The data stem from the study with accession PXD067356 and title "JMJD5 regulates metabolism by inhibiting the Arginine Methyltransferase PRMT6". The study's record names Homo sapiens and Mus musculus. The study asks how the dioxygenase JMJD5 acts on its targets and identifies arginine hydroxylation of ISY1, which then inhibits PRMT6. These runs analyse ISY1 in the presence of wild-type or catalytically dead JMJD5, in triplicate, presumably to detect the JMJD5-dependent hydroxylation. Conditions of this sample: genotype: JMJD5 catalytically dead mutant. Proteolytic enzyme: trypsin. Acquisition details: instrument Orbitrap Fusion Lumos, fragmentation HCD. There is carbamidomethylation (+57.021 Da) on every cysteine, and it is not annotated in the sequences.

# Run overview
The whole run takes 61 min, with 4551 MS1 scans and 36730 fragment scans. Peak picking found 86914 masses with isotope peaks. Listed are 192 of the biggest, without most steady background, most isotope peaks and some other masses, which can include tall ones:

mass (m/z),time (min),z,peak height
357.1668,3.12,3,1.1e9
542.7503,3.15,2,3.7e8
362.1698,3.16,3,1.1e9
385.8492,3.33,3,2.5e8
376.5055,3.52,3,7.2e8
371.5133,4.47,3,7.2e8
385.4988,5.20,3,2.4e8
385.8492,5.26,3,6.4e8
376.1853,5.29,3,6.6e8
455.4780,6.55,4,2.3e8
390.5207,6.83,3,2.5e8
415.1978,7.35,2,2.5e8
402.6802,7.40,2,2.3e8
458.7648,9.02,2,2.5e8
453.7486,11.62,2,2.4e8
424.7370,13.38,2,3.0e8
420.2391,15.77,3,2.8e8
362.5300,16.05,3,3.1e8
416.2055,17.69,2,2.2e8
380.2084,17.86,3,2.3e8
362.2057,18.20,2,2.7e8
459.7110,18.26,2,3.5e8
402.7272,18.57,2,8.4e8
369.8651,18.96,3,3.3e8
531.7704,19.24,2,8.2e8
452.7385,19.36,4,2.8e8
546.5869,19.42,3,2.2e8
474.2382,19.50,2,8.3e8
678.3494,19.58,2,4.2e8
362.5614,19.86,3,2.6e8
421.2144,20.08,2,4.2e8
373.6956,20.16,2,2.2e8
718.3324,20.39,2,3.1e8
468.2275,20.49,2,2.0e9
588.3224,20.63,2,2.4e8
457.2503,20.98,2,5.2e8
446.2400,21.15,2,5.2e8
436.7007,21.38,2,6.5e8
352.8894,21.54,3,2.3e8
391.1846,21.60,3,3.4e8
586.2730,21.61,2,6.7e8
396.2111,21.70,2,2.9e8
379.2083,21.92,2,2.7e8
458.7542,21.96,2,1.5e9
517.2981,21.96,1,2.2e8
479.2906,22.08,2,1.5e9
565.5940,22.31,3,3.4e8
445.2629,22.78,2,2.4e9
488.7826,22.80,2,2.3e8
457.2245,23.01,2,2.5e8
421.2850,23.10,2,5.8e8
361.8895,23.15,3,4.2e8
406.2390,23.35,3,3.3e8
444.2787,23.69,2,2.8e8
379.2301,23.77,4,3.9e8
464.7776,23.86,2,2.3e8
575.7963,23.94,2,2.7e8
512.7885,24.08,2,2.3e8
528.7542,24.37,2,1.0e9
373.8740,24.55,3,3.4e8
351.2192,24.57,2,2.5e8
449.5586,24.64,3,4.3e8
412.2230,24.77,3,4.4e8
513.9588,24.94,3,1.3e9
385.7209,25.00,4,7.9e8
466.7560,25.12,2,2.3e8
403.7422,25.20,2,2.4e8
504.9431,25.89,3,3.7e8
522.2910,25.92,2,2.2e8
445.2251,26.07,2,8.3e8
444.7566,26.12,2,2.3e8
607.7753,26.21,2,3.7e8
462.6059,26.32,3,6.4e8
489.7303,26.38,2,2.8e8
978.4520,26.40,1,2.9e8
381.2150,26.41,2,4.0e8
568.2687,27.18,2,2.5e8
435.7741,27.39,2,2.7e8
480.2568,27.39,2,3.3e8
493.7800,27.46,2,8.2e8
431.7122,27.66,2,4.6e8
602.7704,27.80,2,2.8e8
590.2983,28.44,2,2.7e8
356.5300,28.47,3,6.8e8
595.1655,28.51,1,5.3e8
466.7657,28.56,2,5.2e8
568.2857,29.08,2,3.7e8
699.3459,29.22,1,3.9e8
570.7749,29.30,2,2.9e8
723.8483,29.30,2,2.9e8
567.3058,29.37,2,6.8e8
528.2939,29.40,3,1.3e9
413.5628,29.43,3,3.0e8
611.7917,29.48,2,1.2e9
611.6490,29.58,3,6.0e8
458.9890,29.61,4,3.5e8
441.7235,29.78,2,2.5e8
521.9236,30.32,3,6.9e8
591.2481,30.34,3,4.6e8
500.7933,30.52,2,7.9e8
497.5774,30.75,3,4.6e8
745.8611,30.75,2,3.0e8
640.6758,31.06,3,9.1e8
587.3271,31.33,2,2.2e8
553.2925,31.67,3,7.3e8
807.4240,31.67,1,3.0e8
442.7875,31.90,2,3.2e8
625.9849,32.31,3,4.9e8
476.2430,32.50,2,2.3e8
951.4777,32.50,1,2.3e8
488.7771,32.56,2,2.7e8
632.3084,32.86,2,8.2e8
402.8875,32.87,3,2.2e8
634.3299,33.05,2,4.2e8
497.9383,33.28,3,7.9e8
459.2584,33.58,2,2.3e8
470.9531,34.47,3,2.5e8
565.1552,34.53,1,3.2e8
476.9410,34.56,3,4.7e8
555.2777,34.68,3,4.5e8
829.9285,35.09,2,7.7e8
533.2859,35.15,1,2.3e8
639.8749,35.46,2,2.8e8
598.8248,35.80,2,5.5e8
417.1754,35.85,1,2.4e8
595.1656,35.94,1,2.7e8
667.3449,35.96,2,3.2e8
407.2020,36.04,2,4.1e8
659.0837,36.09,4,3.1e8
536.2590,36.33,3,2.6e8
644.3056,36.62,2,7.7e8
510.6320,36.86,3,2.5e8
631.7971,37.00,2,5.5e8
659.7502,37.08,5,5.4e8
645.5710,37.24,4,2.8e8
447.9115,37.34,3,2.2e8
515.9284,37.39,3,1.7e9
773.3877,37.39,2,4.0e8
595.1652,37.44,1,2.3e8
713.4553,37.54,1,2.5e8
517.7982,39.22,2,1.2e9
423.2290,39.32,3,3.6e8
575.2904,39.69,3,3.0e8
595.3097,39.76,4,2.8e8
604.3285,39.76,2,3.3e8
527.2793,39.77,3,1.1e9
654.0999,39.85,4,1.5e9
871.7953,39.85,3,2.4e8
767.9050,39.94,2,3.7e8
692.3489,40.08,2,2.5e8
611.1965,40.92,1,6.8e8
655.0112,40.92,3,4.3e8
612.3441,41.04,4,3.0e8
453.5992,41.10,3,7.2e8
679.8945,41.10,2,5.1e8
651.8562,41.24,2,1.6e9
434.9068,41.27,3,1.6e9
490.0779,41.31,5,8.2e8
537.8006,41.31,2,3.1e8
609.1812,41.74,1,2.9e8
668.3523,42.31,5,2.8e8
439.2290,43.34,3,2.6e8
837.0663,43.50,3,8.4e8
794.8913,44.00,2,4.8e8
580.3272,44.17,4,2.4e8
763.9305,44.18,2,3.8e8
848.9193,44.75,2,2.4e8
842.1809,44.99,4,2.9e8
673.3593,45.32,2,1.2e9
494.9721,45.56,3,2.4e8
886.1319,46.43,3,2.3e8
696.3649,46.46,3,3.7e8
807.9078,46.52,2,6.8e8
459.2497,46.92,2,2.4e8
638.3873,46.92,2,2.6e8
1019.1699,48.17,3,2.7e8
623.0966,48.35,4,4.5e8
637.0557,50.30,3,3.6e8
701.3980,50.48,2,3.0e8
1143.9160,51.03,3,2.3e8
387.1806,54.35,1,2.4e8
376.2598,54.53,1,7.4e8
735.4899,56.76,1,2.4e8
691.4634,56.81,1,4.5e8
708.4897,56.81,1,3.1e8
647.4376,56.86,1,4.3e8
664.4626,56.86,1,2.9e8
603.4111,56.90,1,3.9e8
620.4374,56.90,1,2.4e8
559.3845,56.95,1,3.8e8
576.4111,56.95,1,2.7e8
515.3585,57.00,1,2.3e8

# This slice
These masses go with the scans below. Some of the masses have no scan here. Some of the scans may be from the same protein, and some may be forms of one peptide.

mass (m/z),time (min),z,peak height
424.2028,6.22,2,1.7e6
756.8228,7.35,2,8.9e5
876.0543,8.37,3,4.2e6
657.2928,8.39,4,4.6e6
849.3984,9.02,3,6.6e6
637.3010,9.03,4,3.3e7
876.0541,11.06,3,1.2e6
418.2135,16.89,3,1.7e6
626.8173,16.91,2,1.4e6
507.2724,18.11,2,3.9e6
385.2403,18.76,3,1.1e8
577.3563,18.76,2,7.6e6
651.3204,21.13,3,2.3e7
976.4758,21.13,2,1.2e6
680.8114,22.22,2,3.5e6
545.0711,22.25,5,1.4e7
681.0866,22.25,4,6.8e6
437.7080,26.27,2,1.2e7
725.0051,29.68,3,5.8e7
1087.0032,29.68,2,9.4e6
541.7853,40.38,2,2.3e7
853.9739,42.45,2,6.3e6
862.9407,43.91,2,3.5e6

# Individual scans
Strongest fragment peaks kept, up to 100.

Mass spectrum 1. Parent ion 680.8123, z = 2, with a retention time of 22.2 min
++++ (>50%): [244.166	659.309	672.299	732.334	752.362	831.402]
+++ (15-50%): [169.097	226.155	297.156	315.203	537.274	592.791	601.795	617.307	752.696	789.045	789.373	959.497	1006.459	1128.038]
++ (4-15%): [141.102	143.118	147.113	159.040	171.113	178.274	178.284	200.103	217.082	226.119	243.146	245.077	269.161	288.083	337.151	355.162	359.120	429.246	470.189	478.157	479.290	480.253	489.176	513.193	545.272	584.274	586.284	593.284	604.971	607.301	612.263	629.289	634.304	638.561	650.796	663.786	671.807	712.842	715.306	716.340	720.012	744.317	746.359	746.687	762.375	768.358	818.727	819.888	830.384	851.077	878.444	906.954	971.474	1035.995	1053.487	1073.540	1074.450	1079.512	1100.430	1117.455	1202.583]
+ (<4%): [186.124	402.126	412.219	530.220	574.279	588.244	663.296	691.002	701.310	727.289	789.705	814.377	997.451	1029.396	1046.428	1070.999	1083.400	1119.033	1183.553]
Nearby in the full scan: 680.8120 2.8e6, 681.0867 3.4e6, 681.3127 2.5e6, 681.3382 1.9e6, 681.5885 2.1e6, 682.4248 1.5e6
Annotated peaks: 141.102 internal AP-CO, 147.113 y1, 159.040 b1, 169.097 internal AP, 226.155 y2-H2O, 243.146 internal NK, 244.166 y2, 288.083 b2, 315.203 y3, 402.126 b3, 412.219 y4-NH3, 429.246 y4, 480.253 y9++, 513.193 b4-NH3, 530.220 b4, 537.274 y10++, 592.791 y11-H2O++, 593.284 y11-NH3++, 601.795 y11++, 612.263 b5-NH3, 617.307 y6, 629.289 b5, 671.807 parent-H2O++, 672.299 parent-NH3++, 715.306 y7-NH3, 727.289 b6-NH3, 732.334 y7, 744.317 b6, 814.377 y8-NH3, 831.402 y8, 959.497 y9, 1029.396 b9-NH3, 1046.428 b9, 1073.540 y10, 1100.430 b10-NH3, 1117.455 b10, 1202.583 y11
Peptide: (+43.01)-DENKVDGMNAPK
Assignment confidence: 85%

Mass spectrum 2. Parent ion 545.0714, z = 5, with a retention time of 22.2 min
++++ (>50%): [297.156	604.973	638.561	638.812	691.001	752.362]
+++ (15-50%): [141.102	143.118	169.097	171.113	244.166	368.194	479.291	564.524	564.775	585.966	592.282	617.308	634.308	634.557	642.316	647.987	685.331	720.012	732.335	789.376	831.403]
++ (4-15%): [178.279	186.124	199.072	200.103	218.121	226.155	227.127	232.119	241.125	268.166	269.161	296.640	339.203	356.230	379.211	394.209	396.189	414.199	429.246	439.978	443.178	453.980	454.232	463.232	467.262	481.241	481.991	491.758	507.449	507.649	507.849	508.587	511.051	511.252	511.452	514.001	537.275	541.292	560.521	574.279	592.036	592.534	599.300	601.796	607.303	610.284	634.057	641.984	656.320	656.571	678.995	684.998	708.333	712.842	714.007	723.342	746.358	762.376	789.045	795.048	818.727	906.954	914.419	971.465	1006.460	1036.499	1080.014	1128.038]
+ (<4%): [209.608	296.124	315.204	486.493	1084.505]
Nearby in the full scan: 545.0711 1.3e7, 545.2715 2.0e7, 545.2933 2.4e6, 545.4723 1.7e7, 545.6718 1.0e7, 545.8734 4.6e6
Against scan 1, the neutral mass is about 1360.71 Da heavier. The peaks in common include that scan's y2, y3, y4, y6, y7, y8, y10++ and y11++.
Annotated peaks: 141.102 internal AP-CO, 143.118 a2, 169.097 internal AP, 171.113 b2, 200.103 internal AQ, 226.155 y2-H2O, 244.166 y2, 268.166 b3, 297.156 internal PAQ, 315.204 y3, 339.203 b4, 368.194 internal APAQ, 394.209 internal PAQP, 429.246 y4, 443.178 internal PSEE, 467.262 b5, 481.241 internal PAQPS, 511.051 y24^5, 511.252 y24^5 isotope, 511.452 y24^5 2nd isotope, 537.275 y10++, 585.966 y16+++, 601.796 y11++, 604.973 y17+++, 610.284 internal PAQPSE, 617.308 y6, 638.812 b13++, 647.987 y18+++, 691.001 y19+++, 720.012 y20+++, 732.335 y7, 752.362 y21+++, 762.376 b8-H2O, 795.048 y22+++, 818.727 y23+++, 831.403 y8, 906.954 y17++, 1128.038 y21++
Peptide: VAPAQPSEEGPGRKDENKVDGMNAPK
Assignment confidence: 99%

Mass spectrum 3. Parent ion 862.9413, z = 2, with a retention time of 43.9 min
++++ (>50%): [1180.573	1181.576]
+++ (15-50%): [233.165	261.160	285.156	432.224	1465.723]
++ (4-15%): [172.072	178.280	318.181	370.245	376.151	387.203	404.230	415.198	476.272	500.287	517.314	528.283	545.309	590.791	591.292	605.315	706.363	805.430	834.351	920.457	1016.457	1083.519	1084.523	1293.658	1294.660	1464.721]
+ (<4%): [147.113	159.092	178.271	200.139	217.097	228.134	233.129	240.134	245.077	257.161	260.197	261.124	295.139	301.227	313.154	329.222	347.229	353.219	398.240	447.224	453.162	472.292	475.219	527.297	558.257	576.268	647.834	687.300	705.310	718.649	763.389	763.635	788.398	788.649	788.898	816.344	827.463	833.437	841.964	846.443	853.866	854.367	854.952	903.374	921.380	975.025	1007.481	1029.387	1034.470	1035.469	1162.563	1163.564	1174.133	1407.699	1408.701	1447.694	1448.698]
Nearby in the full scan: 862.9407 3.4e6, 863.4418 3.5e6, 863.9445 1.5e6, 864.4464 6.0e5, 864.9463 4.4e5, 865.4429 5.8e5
Annotated peaks: 147.113 y1, 172.072 internal GN, 200.139 internal NL-CO, 228.134 internal NL, 233.129 internal PY-CO, 233.165 a2, 260.197 y2, 261.124 internal PY, 261.160 b2, 285.156 internal LGN, 318.181 b3, 329.222 y3-H2O, 347.229 y3, 376.151 internal PYD, 398.240 internal LGNL, 404.230 a4, 415.198 b4-NH3, 432.224 b4, 475.219 internal PYDV, 476.272 y4, 517.314 a5, 527.297 b5-H2O, 528.283 b5-NH3, 545.309 b5, 576.268 internal PYDVT, 590.791 y10++, 591.292 y10++ isotope, 605.315 y5, 705.310 internal PYDVTE, 706.363 y6, 788.398 b7-NH3, 805.430 b7, 920.457 b8, 1083.519 y9, 1084.523 y9 isotope, 1162.563 y10-H2O, 1163.564 y10-H2O isotope, 1180.573 y10, 1181.576 y10 isotope, 1293.658 y11, 1294.660 y11 isotope, 1407.699 y12, 1464.721 y13
Peptide: FLGNLPYDVTEESIK
Assignment confidence: 99%

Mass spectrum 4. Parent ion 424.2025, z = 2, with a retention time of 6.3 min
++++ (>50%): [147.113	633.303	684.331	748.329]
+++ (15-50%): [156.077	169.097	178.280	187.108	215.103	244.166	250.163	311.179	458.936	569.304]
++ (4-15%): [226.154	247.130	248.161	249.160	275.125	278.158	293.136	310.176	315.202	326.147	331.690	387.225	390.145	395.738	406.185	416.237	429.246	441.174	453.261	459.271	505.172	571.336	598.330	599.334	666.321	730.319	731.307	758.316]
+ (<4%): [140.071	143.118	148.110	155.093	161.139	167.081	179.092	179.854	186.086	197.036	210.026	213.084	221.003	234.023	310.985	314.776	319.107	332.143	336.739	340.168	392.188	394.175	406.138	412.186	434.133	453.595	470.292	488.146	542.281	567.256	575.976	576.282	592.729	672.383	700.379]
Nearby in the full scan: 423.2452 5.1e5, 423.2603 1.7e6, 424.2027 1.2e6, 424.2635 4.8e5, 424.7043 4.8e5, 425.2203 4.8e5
Compared with scan 2, the neutral mass is about 1873.93 Da lighter. Recurring here: that scan's y2, y3 and y4.
Annotated peaks: 147.113 y1, 169.097 internal AP, 186.086 internal NA, 187.108 a2, 215.103 b2, 226.154 y2-H2O, 244.166 y2, 315.202 y3, 319.107 internal GM(+15.99)N, 390.145 internal GM(+15.99)NA, 429.246 y4, 434.133 internal DGM(+15.99)N, 569.304 y6-CH4SO, 576.282 y5, 633.303 y6, 684.331 y7-CH4SO, 730.319 y7-H2O, 731.307 y7-NH3, 748.329 y7
Peptide: VDGM(+15.99)NAPK
Assignment confidence: 99%

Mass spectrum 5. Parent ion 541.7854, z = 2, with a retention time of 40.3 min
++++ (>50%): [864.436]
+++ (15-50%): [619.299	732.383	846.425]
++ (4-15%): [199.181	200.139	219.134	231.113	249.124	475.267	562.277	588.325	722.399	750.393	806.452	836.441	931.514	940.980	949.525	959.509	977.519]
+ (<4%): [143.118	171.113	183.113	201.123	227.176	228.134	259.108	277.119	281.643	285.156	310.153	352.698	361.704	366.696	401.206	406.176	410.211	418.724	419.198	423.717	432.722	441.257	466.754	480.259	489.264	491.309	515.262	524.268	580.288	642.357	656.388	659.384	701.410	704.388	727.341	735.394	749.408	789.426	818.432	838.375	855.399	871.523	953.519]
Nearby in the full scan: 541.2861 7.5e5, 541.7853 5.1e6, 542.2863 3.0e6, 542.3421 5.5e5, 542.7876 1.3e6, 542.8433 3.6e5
Annotated peaks: 143.118 internal GL-CO, 171.113 internal GL, 200.139 internal LN-CO, 201.123 y2-H2O, 219.134 y2, 228.134 internal LN, 249.124 a2, 259.108 b2-H2O, 277.119 b2, 281.643 b4-H2O++, 285.156 internal GLN, 310.153 b5-H2O++, 366.696 b6-H2O++, 406.176 b3-H2O, 423.717 b7-H2O++, 432.722 b7++, 441.257 internal RGLN, 480.259 b8-H2O++, 489.264 b8++, 562.277 b4-H2O, 580.288 b4, 619.299 b5-H2O, 642.357 y6-NH3, 659.384 y6, 722.399 a6, 732.383 b6-H2O, 750.393 b6, 789.426 y7-NH3, 806.452 y7, 836.441 a7, 846.425 b7-H2O, 864.436 b7, 949.525 a8, 953.519 y8, 959.509 b8-H2O, 977.519 b8
Peptide: EFFRGLNIS
Assignment confidence: 99%

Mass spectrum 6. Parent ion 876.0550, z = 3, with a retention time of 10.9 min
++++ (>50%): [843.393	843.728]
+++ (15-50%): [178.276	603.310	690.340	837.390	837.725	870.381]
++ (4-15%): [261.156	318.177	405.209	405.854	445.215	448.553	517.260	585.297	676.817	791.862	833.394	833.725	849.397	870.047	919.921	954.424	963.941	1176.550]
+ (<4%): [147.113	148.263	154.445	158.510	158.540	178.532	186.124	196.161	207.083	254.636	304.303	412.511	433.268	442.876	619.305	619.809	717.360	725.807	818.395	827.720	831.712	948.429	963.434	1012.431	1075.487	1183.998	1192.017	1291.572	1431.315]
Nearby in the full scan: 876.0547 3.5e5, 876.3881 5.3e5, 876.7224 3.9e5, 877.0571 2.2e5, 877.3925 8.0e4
Annotated peaks: 147.113 y1, 186.124 y2-H2O, 261.156 y3, 318.177 y4, 405.209 y5, 445.215 b4, 585.297 y7-H2O, 603.310 y7, 619.305 b12-H3PO4++, 619.809 b12-H3PO4++ isotope, 676.817 b13-H3PO4++, 690.340 y8, 725.807 b13++, 791.862 b15-H3PO4++, 818.395 y9, 843.393 parent-H3PO4+++, 843.728 parent-H3PO4+++ isotope, 870.047 parent-H2O+++, 870.381 parent-NH3+++, 919.921 b17-H3PO4++, 963.434 b18-H3PO4++, 963.941 b18-H3PO4++ isotope, 1012.431 b18++, 1176.550 y12, 1192.017 y23++, 1291.572 y13
Peptide: RSSNPPARSQS(+79.97)SDTEQQSPTSGGGK
Assignment confidence: 30%
Alternative assignments: RSSNPPARS(+79.97)QSSDTEQQSPTSGGGK 30%; RSSNPPARSQSS(+79.97)DTEQQSPTSGGGK 25%
Localization is not certain.

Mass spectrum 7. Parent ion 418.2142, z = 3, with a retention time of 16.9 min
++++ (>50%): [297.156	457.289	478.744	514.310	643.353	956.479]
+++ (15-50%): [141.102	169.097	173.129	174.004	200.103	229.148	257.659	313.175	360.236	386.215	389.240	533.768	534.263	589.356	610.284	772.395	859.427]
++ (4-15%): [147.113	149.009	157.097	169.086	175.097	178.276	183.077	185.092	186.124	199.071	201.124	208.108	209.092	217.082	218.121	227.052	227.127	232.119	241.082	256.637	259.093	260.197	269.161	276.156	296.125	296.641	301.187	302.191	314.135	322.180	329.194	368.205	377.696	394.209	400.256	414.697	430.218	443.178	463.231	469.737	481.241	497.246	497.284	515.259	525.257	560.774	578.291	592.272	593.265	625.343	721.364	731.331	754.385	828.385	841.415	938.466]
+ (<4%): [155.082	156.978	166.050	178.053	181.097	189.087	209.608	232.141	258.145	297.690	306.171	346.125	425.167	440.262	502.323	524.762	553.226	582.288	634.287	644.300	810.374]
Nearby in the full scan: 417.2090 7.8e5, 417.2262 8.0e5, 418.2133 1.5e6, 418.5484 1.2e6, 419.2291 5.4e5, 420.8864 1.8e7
Annotated peaks: 141.102 a2, 147.113 y1, 155.082 internal GP, 157.097 internal PS-CO, 169.097 b2, 185.092 internal PS, 189.087 internal SE-CO, 199.071 internal SE-H2O, 200.103 internal AQ, 217.082 internal SE, 229.148 y4++, 241.082 internal EE-H2O, 257.659 y5++, 259.093 internal EE, 269.161 a3, 296.125 internal PSE-H2O, 297.156 b3, 313.175 y6-H2O++, 314.135 internal PSE, 322.180 y6++, 346.125 internal SEE, 360.236 y3, 368.205 internal GPGR, 377.696 y7-H2O++, 394.209 b4, 430.218 y8++, 440.262 y4-NH3, 443.178 internal PSEE, 457.289 y4, 463.231 b5-H2O, 469.737 y9-H2O++, 478.744 y9++, 481.241 b5, 497.284 y5-NH3, 514.310 y5, 533.768 y10-H2O++, 534.263 y10-NH3++, 578.291 y11++, 582.288 a6, 592.272 b6-H2O, 610.284 b6, 625.343 y6-H2O, 643.353 y6, 754.385 y7-H2O, 772.395 y7, 841.415 y8-H2O, 859.427 y8, 938.466 y9-H2O, 956.479 y9
Peptide: PAQPSEEGPGRK
Assignment confidence: 99%

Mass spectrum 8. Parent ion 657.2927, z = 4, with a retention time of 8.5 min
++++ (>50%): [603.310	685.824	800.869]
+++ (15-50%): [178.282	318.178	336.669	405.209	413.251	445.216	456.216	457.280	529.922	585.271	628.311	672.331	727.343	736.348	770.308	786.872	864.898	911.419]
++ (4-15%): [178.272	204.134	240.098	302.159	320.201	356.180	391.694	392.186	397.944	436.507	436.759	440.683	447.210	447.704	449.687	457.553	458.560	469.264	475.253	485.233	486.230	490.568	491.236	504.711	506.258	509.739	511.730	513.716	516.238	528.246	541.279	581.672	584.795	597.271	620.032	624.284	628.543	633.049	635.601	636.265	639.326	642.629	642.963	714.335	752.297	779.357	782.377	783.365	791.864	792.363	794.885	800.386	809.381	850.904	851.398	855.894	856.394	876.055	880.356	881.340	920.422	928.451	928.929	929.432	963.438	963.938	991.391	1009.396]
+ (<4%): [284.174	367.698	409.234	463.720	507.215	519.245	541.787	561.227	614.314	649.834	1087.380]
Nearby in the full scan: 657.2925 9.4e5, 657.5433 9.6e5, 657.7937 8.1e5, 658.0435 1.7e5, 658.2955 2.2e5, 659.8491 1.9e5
Annotated peaks: 204.134 y2, 302.159 y7++, 318.178 y4, 336.669 y8-H3PO4++, 405.209 y5, 440.683 y9-H2O++, 445.216 b4, 449.687 y9++, 457.553 b13+++, 491.236 b14+++, 504.711 y10-H2O++, 506.258 y6, 513.716 y10++, 541.279 b10++, 584.795 b11++, 603.310 y7, 628.311 b12++, 639.326 b6, 672.331 y8-H3PO4, 685.824 b13++, 727.343 b14-H2O++, 736.348 b14++, 752.297 y8-H2O, 770.308 y8, 791.864 b15-H2O++, 792.363 b15-NH3++, 800.386 y9-H3PO4, 800.869 b15++, 855.894 b16-H2O++, 856.394 b16-NH3++, 864.898 b16++, 876.055 parent+++, 880.356 y9-H2O, 881.340 y9-NH3, 920.422 b17-NH3++, 928.451 y10-H3PO4, 928.929 b17++, 929.432 b17++ isotope, 963.438 b18-H3PO4++, 963.938 b18-H3PO4++ isotope, 1009.396 y10-NH3
Peptide: RSSNPPARSQSSDTEQQS(+79.97)PTSGGGK
Assignment confidence: 99%

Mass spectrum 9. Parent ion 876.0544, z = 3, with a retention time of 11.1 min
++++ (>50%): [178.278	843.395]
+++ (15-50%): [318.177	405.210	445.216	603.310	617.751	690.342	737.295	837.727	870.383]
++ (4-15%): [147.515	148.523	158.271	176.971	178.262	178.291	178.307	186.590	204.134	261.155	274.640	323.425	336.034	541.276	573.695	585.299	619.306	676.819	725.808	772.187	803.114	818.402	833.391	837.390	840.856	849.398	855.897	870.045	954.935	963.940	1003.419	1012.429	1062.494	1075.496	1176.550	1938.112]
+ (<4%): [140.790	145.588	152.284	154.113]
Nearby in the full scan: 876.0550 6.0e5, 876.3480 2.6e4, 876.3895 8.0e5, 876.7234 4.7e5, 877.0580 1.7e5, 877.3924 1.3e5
Annotated peaks: 204.134 y2, 261.155 y3, 318.177 y4, 405.210 y5, 445.216 b4, 541.276 b10++, 585.299 y7-H2O, 603.310 y7, 619.306 b12-H3PO4++, 676.819 b13-H3PO4++, 690.342 y8, 725.808 b13++, 818.402 y9, 840.856 b15++, 843.395 parent-H3PO4+++, 855.897 b16-H3PO4++, 870.045 parent-H2O+++, 870.383 parent-NH3+++, 1003.419 b18-H2O++, 1012.429 b18++, 1062.494 b20-H3PO4++, 1075.496 y11, 1176.550 y12
Peptide: RSSNPPARSQS(+79.97)SDTEQQSPTSGGGK
Assignment confidence: 45%
Alternative assignments: RSSNPPARSQSS(+79.97)DTEQQSPTSGGGK 45%; RSSNPPARS(+79.97)QSSDTEQQSPTSGGGK 5%
Localization is not certain.

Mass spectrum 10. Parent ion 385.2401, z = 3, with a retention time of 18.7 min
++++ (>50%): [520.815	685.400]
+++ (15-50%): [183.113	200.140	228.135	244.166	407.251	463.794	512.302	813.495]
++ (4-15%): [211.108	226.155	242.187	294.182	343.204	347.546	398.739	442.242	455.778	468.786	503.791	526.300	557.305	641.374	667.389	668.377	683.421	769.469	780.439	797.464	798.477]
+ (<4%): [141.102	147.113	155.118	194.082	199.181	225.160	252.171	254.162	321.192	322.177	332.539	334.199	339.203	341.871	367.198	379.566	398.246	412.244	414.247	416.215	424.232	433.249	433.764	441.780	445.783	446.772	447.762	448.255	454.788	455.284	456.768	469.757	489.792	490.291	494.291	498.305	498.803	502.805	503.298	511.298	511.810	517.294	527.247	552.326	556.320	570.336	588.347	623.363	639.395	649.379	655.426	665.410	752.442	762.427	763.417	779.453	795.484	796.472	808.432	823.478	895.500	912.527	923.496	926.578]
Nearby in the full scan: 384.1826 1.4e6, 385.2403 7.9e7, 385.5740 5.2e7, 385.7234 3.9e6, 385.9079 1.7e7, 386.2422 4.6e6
Annotated peaks: 147.113 y1, 200.140 a2, 211.108 b2-NH3, 226.155 b4-H2O++, 228.135 b2, 242.187 internal LK, 244.166 y2, 254.162 internal PR, 334.199 y6-H2O++, 343.204 y6++, 347.546 y9+++, 379.566 parent-NH3+++, 398.246 y7-H2O++, 398.739 y7-NH3++, 407.251 y7++, 442.242 internal PRST, 446.772 b8-H2O++, 454.788 y8-H2O++, 455.284 y8-NH3++, 455.778 b8++, 463.794 y8++, 511.810 y9-H2O++, 512.302 y9-NH3++, 520.815 y9++, 570.336 y5-H2O, 588.347 y5, 667.389 y6-H2O, 668.377 y6-NH3, 685.400 y6, 795.484 y7-H2O, 796.472 y7-NH3, 813.495 y7, 926.578 y8
Peptide: LNLKPRSTPK
Assignment confidence: 99%

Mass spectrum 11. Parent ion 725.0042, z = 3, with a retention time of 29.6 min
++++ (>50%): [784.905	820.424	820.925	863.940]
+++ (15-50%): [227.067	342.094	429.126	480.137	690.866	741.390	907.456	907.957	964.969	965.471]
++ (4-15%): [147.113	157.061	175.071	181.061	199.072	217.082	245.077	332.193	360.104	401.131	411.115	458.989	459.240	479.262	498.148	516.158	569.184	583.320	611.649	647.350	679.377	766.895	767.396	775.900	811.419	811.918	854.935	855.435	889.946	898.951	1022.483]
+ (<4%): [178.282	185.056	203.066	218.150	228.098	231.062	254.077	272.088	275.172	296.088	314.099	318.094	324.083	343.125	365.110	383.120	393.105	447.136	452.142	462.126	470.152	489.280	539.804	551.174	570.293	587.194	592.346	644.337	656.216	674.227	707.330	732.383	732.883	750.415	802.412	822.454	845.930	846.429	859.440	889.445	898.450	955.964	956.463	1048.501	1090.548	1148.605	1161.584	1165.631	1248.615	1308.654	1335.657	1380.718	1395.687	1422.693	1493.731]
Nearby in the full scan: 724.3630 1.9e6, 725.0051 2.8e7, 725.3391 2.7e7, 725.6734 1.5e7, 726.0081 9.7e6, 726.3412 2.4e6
Annotated peaks: 147.113 y1, 157.061 internal SS-H2O, 175.071 internal SS, 185.056 internal DS-H2O, 203.066 internal DS, 217.082 a2, 218.150 y2, 227.067 b2-H2O, 231.062 internal DD, 245.077 b2, 275.172 y3, 318.094 internal DDS, 332.193 y4, 342.094 b3-H2O, 360.104 b3, 429.126 b4-H2O, 447.136 b4, 479.262 y5, 489.280 y10++, 516.158 b5-H2O, 539.804 y11++, 583.320 y12++, 587.194 b6-H2O, 592.346 y6, 647.350 y13++, 674.227 b7-H2O, 679.377 y7, 690.866 y14++, 732.383 y15-H2O++, 732.883 y15-NH3++, 741.390 y15++, 750.415 y8, 775.900 y16-H2O++, 784.905 y16++, 811.419 y17-H2O++, 811.918 y17-NH3++, 820.424 y17++, 820.925 y17++ isotope, 854.935 y18-H2O++, 855.435 y18-H2O++ isotope, 863.940 y18++, 898.450 y19-H2O++, 898.951 y19-NH3++, 907.456 y19++, 907.957 y19++ isotope, 955.964 y20-H2O++, 956.463 y20-NH3++, 964.969 y20++, 965.471 y20++ isotope, 1022.483 y21++, 1148.605 y12-NH3, 1165.631 y12, 1380.718 y14
Peptide: EDDSSASTSQSTRAASIFGGAK
Assignment confidence: 99%

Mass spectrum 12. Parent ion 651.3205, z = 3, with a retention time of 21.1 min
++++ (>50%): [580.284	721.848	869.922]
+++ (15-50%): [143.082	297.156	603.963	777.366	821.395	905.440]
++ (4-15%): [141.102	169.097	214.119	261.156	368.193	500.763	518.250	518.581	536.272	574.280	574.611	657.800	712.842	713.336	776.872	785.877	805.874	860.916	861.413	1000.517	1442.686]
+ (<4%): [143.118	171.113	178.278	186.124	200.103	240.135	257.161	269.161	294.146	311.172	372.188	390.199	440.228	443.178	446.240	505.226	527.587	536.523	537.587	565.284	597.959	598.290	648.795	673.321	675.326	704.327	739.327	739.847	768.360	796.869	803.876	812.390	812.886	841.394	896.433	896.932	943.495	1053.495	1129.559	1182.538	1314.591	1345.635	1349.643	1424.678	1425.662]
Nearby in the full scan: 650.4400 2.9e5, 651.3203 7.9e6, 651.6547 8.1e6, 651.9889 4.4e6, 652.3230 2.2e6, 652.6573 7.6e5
Annotated peaks: 141.102 internal AP-CO, 143.082 b1, 169.097 internal AP, 186.124 a2, 200.103 internal AQ, 214.119 b2, 240.135 internal APA, 261.156 y2, 297.156 internal PAQ, 311.172 b3, 368.193 internal APAQ, 372.188 y3-H2O, 390.199 y3, 443.178 internal PSEE, 500.763 y9++, 505.226 y4, 565.284 y10++, 580.284 y16+++, 603.963 y17+++, 673.321 y12++, 712.842 y13-H2O++, 713.336 y13-NH3++, 721.848 y13++, 776.872 y14-H2O++, 777.366 y14-NH3++, 785.877 y14++, 812.390 y15-H2O++, 812.886 y15-NH3++, 821.395 y15++, 860.916 y16-H2O++, 861.413 y16-NH3++, 869.922 y16++, 896.433 y17-H2O++, 896.932 y17-NH3++, 905.440 y17++, 943.495 y8, 1000.517 y9, 1129.559 y10, 1345.635 y12, 1424.678 y13-H2O, 1425.662 y13-NH3, 1442.686 y13
Peptide: (+43.01)-VAPAQPSEEGPGRKDENK
Assignment confidence: 85%

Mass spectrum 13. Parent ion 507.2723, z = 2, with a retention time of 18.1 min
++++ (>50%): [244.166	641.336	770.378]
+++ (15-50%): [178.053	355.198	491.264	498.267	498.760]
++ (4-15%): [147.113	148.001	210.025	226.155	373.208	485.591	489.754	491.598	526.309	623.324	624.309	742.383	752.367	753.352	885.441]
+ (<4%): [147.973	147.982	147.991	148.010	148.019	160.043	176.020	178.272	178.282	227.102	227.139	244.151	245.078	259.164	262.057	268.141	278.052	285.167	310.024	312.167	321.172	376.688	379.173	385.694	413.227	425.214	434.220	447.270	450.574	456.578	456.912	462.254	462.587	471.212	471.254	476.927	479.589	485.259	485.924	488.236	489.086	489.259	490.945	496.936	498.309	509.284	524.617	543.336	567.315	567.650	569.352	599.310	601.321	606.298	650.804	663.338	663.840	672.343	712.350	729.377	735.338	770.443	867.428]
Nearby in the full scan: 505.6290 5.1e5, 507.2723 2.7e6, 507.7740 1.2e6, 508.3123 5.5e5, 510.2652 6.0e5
Annotated peaks: 147.113 y1, 226.155 y2-H2O, 227.102 internal EP, 227.139 y2-NH3, 244.166 y2, 245.078 internal DE, 268.141 b2-NH3, 285.167 b2, 312.167 b5-H2O++, 321.172 b5++, 355.198 y3-H2O, 373.208 y3, 376.688 b6-H2O++, 385.694 b6++, 413.227 b3, 425.214 b7-H2O++, 434.220 b7++, 471.212 y4-NH3, 488.236 y4, 498.267 parent-H2O++, 498.760 parent-NH3++, 509.284 b4-NH3, 526.309 b4, 601.321 y5, 623.324 b5-H2O, 624.309 b5-NH3, 641.336 b5, 712.350 y6-NH3, 729.377 y6, 742.383 a6, 752.367 b6-H2O, 753.352 b6-NH3, 770.378 b6, 867.428 b7
Peptide: QRQLDEPK
Assignment confidence: 99%

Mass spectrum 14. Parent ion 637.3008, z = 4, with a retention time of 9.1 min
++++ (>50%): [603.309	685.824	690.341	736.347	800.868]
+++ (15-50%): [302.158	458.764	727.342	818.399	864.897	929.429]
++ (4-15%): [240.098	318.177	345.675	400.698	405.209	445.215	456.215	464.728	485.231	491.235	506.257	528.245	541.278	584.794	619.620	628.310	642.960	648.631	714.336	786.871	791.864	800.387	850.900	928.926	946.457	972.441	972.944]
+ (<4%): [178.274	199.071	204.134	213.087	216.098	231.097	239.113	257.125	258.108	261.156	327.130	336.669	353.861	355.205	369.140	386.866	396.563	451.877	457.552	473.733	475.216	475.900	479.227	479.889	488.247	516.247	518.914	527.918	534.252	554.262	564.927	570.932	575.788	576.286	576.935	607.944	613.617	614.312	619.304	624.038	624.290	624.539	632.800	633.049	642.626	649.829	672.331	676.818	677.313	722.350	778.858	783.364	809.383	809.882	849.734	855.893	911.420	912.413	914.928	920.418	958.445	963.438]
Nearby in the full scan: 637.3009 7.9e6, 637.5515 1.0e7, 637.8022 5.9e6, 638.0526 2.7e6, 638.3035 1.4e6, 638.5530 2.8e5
Relative to scan 8, the neutral mass is about 79.97 Da lighter. Recurring here: scan 8's b16++, b17++, y2, y4, y5, y6, y7 and y7++. Shifted by that mass, divided by the ion's charge: that scan's y8 to 690.341, y10++ to 473.733.
Annotated peaks: 204.134 y2, 213.087 internal TE-H2O, 216.098 internal SQ, 231.097 internal TE, 240.098 internal EQ-H2O, 257.125 internal QQ, 258.108 internal EQ, 261.156 y3, 302.158 y7++, 318.177 y4, 336.669 y8-H2O++, 345.675 y8++, 400.698 y9-H2O++, 405.209 y5, 445.215 b4, 457.552 b13+++, 464.728 y10-H2O++, 473.733 y10++, 488.247 y6-H2O, 491.235 b14+++, 506.257 y6, 534.252 b15+++, 541.278 b10++, 575.788 b11-H2O++, 576.286 b11-NH3++, 576.935 b16+++, 584.794 b11++, 603.309 y7, 619.304 b12-H2O++, 619.620 b17+++, 628.310 b12++, 632.800 parent-H2O++++, 633.049 parent-NH3++++, 648.631 b18+++, 672.331 y8-H2O, 676.818 b13-H2O++, 677.313 b13-NH3++, 685.824 b13++, 690.341 y8, 727.342 b14-H2O++, 736.347 b14++, 791.864 b15-H2O++, 800.387 y9-H2O, 800.868 b15++, 818.399 y9, 855.893 b16-H2O++, 864.897 b16++, 920.418 b17-NH3++, 928.926 b17++, 929.429 y10-NH3, 946.457 y10, 963.438 b18-H2O++, 972.441 b18++, 972.944 b18++ isotope
Peptide: RSSNPPARSQSSDTEQQSPTSGGGK
Assignment confidence: 99%

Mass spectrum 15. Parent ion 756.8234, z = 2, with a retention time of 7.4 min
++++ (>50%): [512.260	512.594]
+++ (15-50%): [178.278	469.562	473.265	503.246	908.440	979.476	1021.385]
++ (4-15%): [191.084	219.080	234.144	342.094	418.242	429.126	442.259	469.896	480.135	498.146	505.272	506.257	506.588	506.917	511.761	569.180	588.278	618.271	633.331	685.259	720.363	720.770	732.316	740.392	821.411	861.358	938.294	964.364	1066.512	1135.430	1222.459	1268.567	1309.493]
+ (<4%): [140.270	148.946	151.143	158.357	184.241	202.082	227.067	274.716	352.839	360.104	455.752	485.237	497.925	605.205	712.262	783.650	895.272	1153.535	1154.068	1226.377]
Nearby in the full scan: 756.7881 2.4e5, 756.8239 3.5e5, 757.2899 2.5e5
Relative to scan 11, this peptide measures about 660.36 Da lighter. The peaks in common include that scan's b3. Moved by the same mass: scan 11's y12 to 505.272 (y5 here), y14 to 720.363 (y7 here).
Annotated peaks: 227.067 b2-H2O, 342.094 b3-H2O, 360.104 b3, 418.242 y4, 429.126 b4-H2O, 505.272 y5, 605.205 b6, 633.331 y6, 720.363 y7, 821.411 y8, 908.440 y9, 979.476 y10, 1066.512 y11, 1153.535 y12, 1268.567 y13
Peptide: EDDSSASTSQSTRAA
Assignment confidence: 99%

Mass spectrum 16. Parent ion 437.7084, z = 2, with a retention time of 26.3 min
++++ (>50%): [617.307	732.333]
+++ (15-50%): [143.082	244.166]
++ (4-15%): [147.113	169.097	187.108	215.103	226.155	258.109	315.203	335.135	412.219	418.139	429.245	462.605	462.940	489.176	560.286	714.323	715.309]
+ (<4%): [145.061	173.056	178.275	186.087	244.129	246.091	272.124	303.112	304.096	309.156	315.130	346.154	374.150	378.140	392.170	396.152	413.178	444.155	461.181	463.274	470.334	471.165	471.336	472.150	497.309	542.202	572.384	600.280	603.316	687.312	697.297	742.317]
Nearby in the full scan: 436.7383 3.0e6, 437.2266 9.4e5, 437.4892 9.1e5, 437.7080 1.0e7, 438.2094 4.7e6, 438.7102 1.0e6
Against scan 1, this peptide measures about 486.21 Da lighter. Shared peaks include scan 1's y1, y2, y3, y4, y6 and y7. Moved by the same mass: that scan's b5 to 143.082 (b1 here), b6 to 258.109 (b2 here).
Annotated peaks: 143.082 b1, 145.061 internal DG-CO, 147.113 y1, 169.097 internal AP, 173.056 internal DG, 186.087 internal NA, 226.155 y2-H2O, 244.166 y2, 246.091 internal MN, 258.109 b2, 303.112 internal GMN, 304.096 internal DGM, 309.156 y6++, 315.130 b3, 315.203 y3, 374.150 internal GMNA, 412.219 y4-NH3, 418.139 internal DGMN, 429.245 y4, 542.202 b5-H2O, 560.286 y5, 600.280 y6-NH3, 617.307 y6, 714.323 y7-H2O, 715.309 y7-NH3, 732.333 y7
Peptide: (+43.01)-VDGMNAPK
Assignment confidence: 80%

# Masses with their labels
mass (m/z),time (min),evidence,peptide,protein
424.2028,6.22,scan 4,VDGM(+15.99)NAPK,EIF4B
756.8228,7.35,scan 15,EDDSSASTSQSTRAA,EIF4B
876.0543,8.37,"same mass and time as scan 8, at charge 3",RSSNPPARSQSSDTEQQS(+79.97)PTSGGGK,EIF4B
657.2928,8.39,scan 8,RSSNPPARSQSSDTEQQS(+79.97)PTSGGGK,EIF4B
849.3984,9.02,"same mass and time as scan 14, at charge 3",RSSNPPARSQSSDTEQQSPTSGGGK,EIF4B
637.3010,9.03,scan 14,RSSNPPARSQSSDTEQQSPTSGGGK,EIF4B
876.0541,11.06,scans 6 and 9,RSSNPPARSQS(+79.97)SDTEQQSPTSGGGK (site uncertain),EIF4B
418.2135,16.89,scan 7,PAQPSEEGPGRK,EIF4B
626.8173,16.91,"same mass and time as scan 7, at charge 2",PAQPSEEGPGRK,EIF4B
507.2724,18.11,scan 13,QRQLDEPK,EIF4B
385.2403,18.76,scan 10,LNLKPRSTPK,EIF4B
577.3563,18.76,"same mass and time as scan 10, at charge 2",LNLKPRSTPK,EIF4B
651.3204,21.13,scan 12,(+43.01)-VAPAQPSEEGPGRKDENK,EIF4B
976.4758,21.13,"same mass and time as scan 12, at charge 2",(+43.01)-VAPAQPSEEGPGRKDENK,EIF4B
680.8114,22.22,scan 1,(+43.01)-DENKVDGMNAPK,EIF4B
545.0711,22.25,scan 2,VAPAQPSEEGPGRKDENKVDGMNAPK,EIF4B
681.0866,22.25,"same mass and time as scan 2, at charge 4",VAPAQPSEEGPGRKDENKVDGMNAPK,EIF4B
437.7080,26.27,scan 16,(+43.01)-VDGMNAPK (uncertain),"EIF4B, if the peptide is right"
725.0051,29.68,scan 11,EDDSSASTSQSTRAASIFGGAK,EIF4B
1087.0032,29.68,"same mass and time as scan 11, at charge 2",EDDSSASTSQSTRAASIFGGAK,EIF4B
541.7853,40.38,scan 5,EFFRGLNIS,EIF4B
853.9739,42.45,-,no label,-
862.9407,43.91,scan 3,FLGNLPYDVTEESIK,EIF4B

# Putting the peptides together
- Scans 1, 2, 3, 4, 5, 6, 7, 8, 9, 10, 11, 12, 13, 14 and 15: 12 peptides of Eukaryotic translation initiation factor 4B (EIF4B, P23588). These scans cover residues 99-122, 334-365, 388-395 and 487-537 of its 611 residues. Scan 16 may belong here too.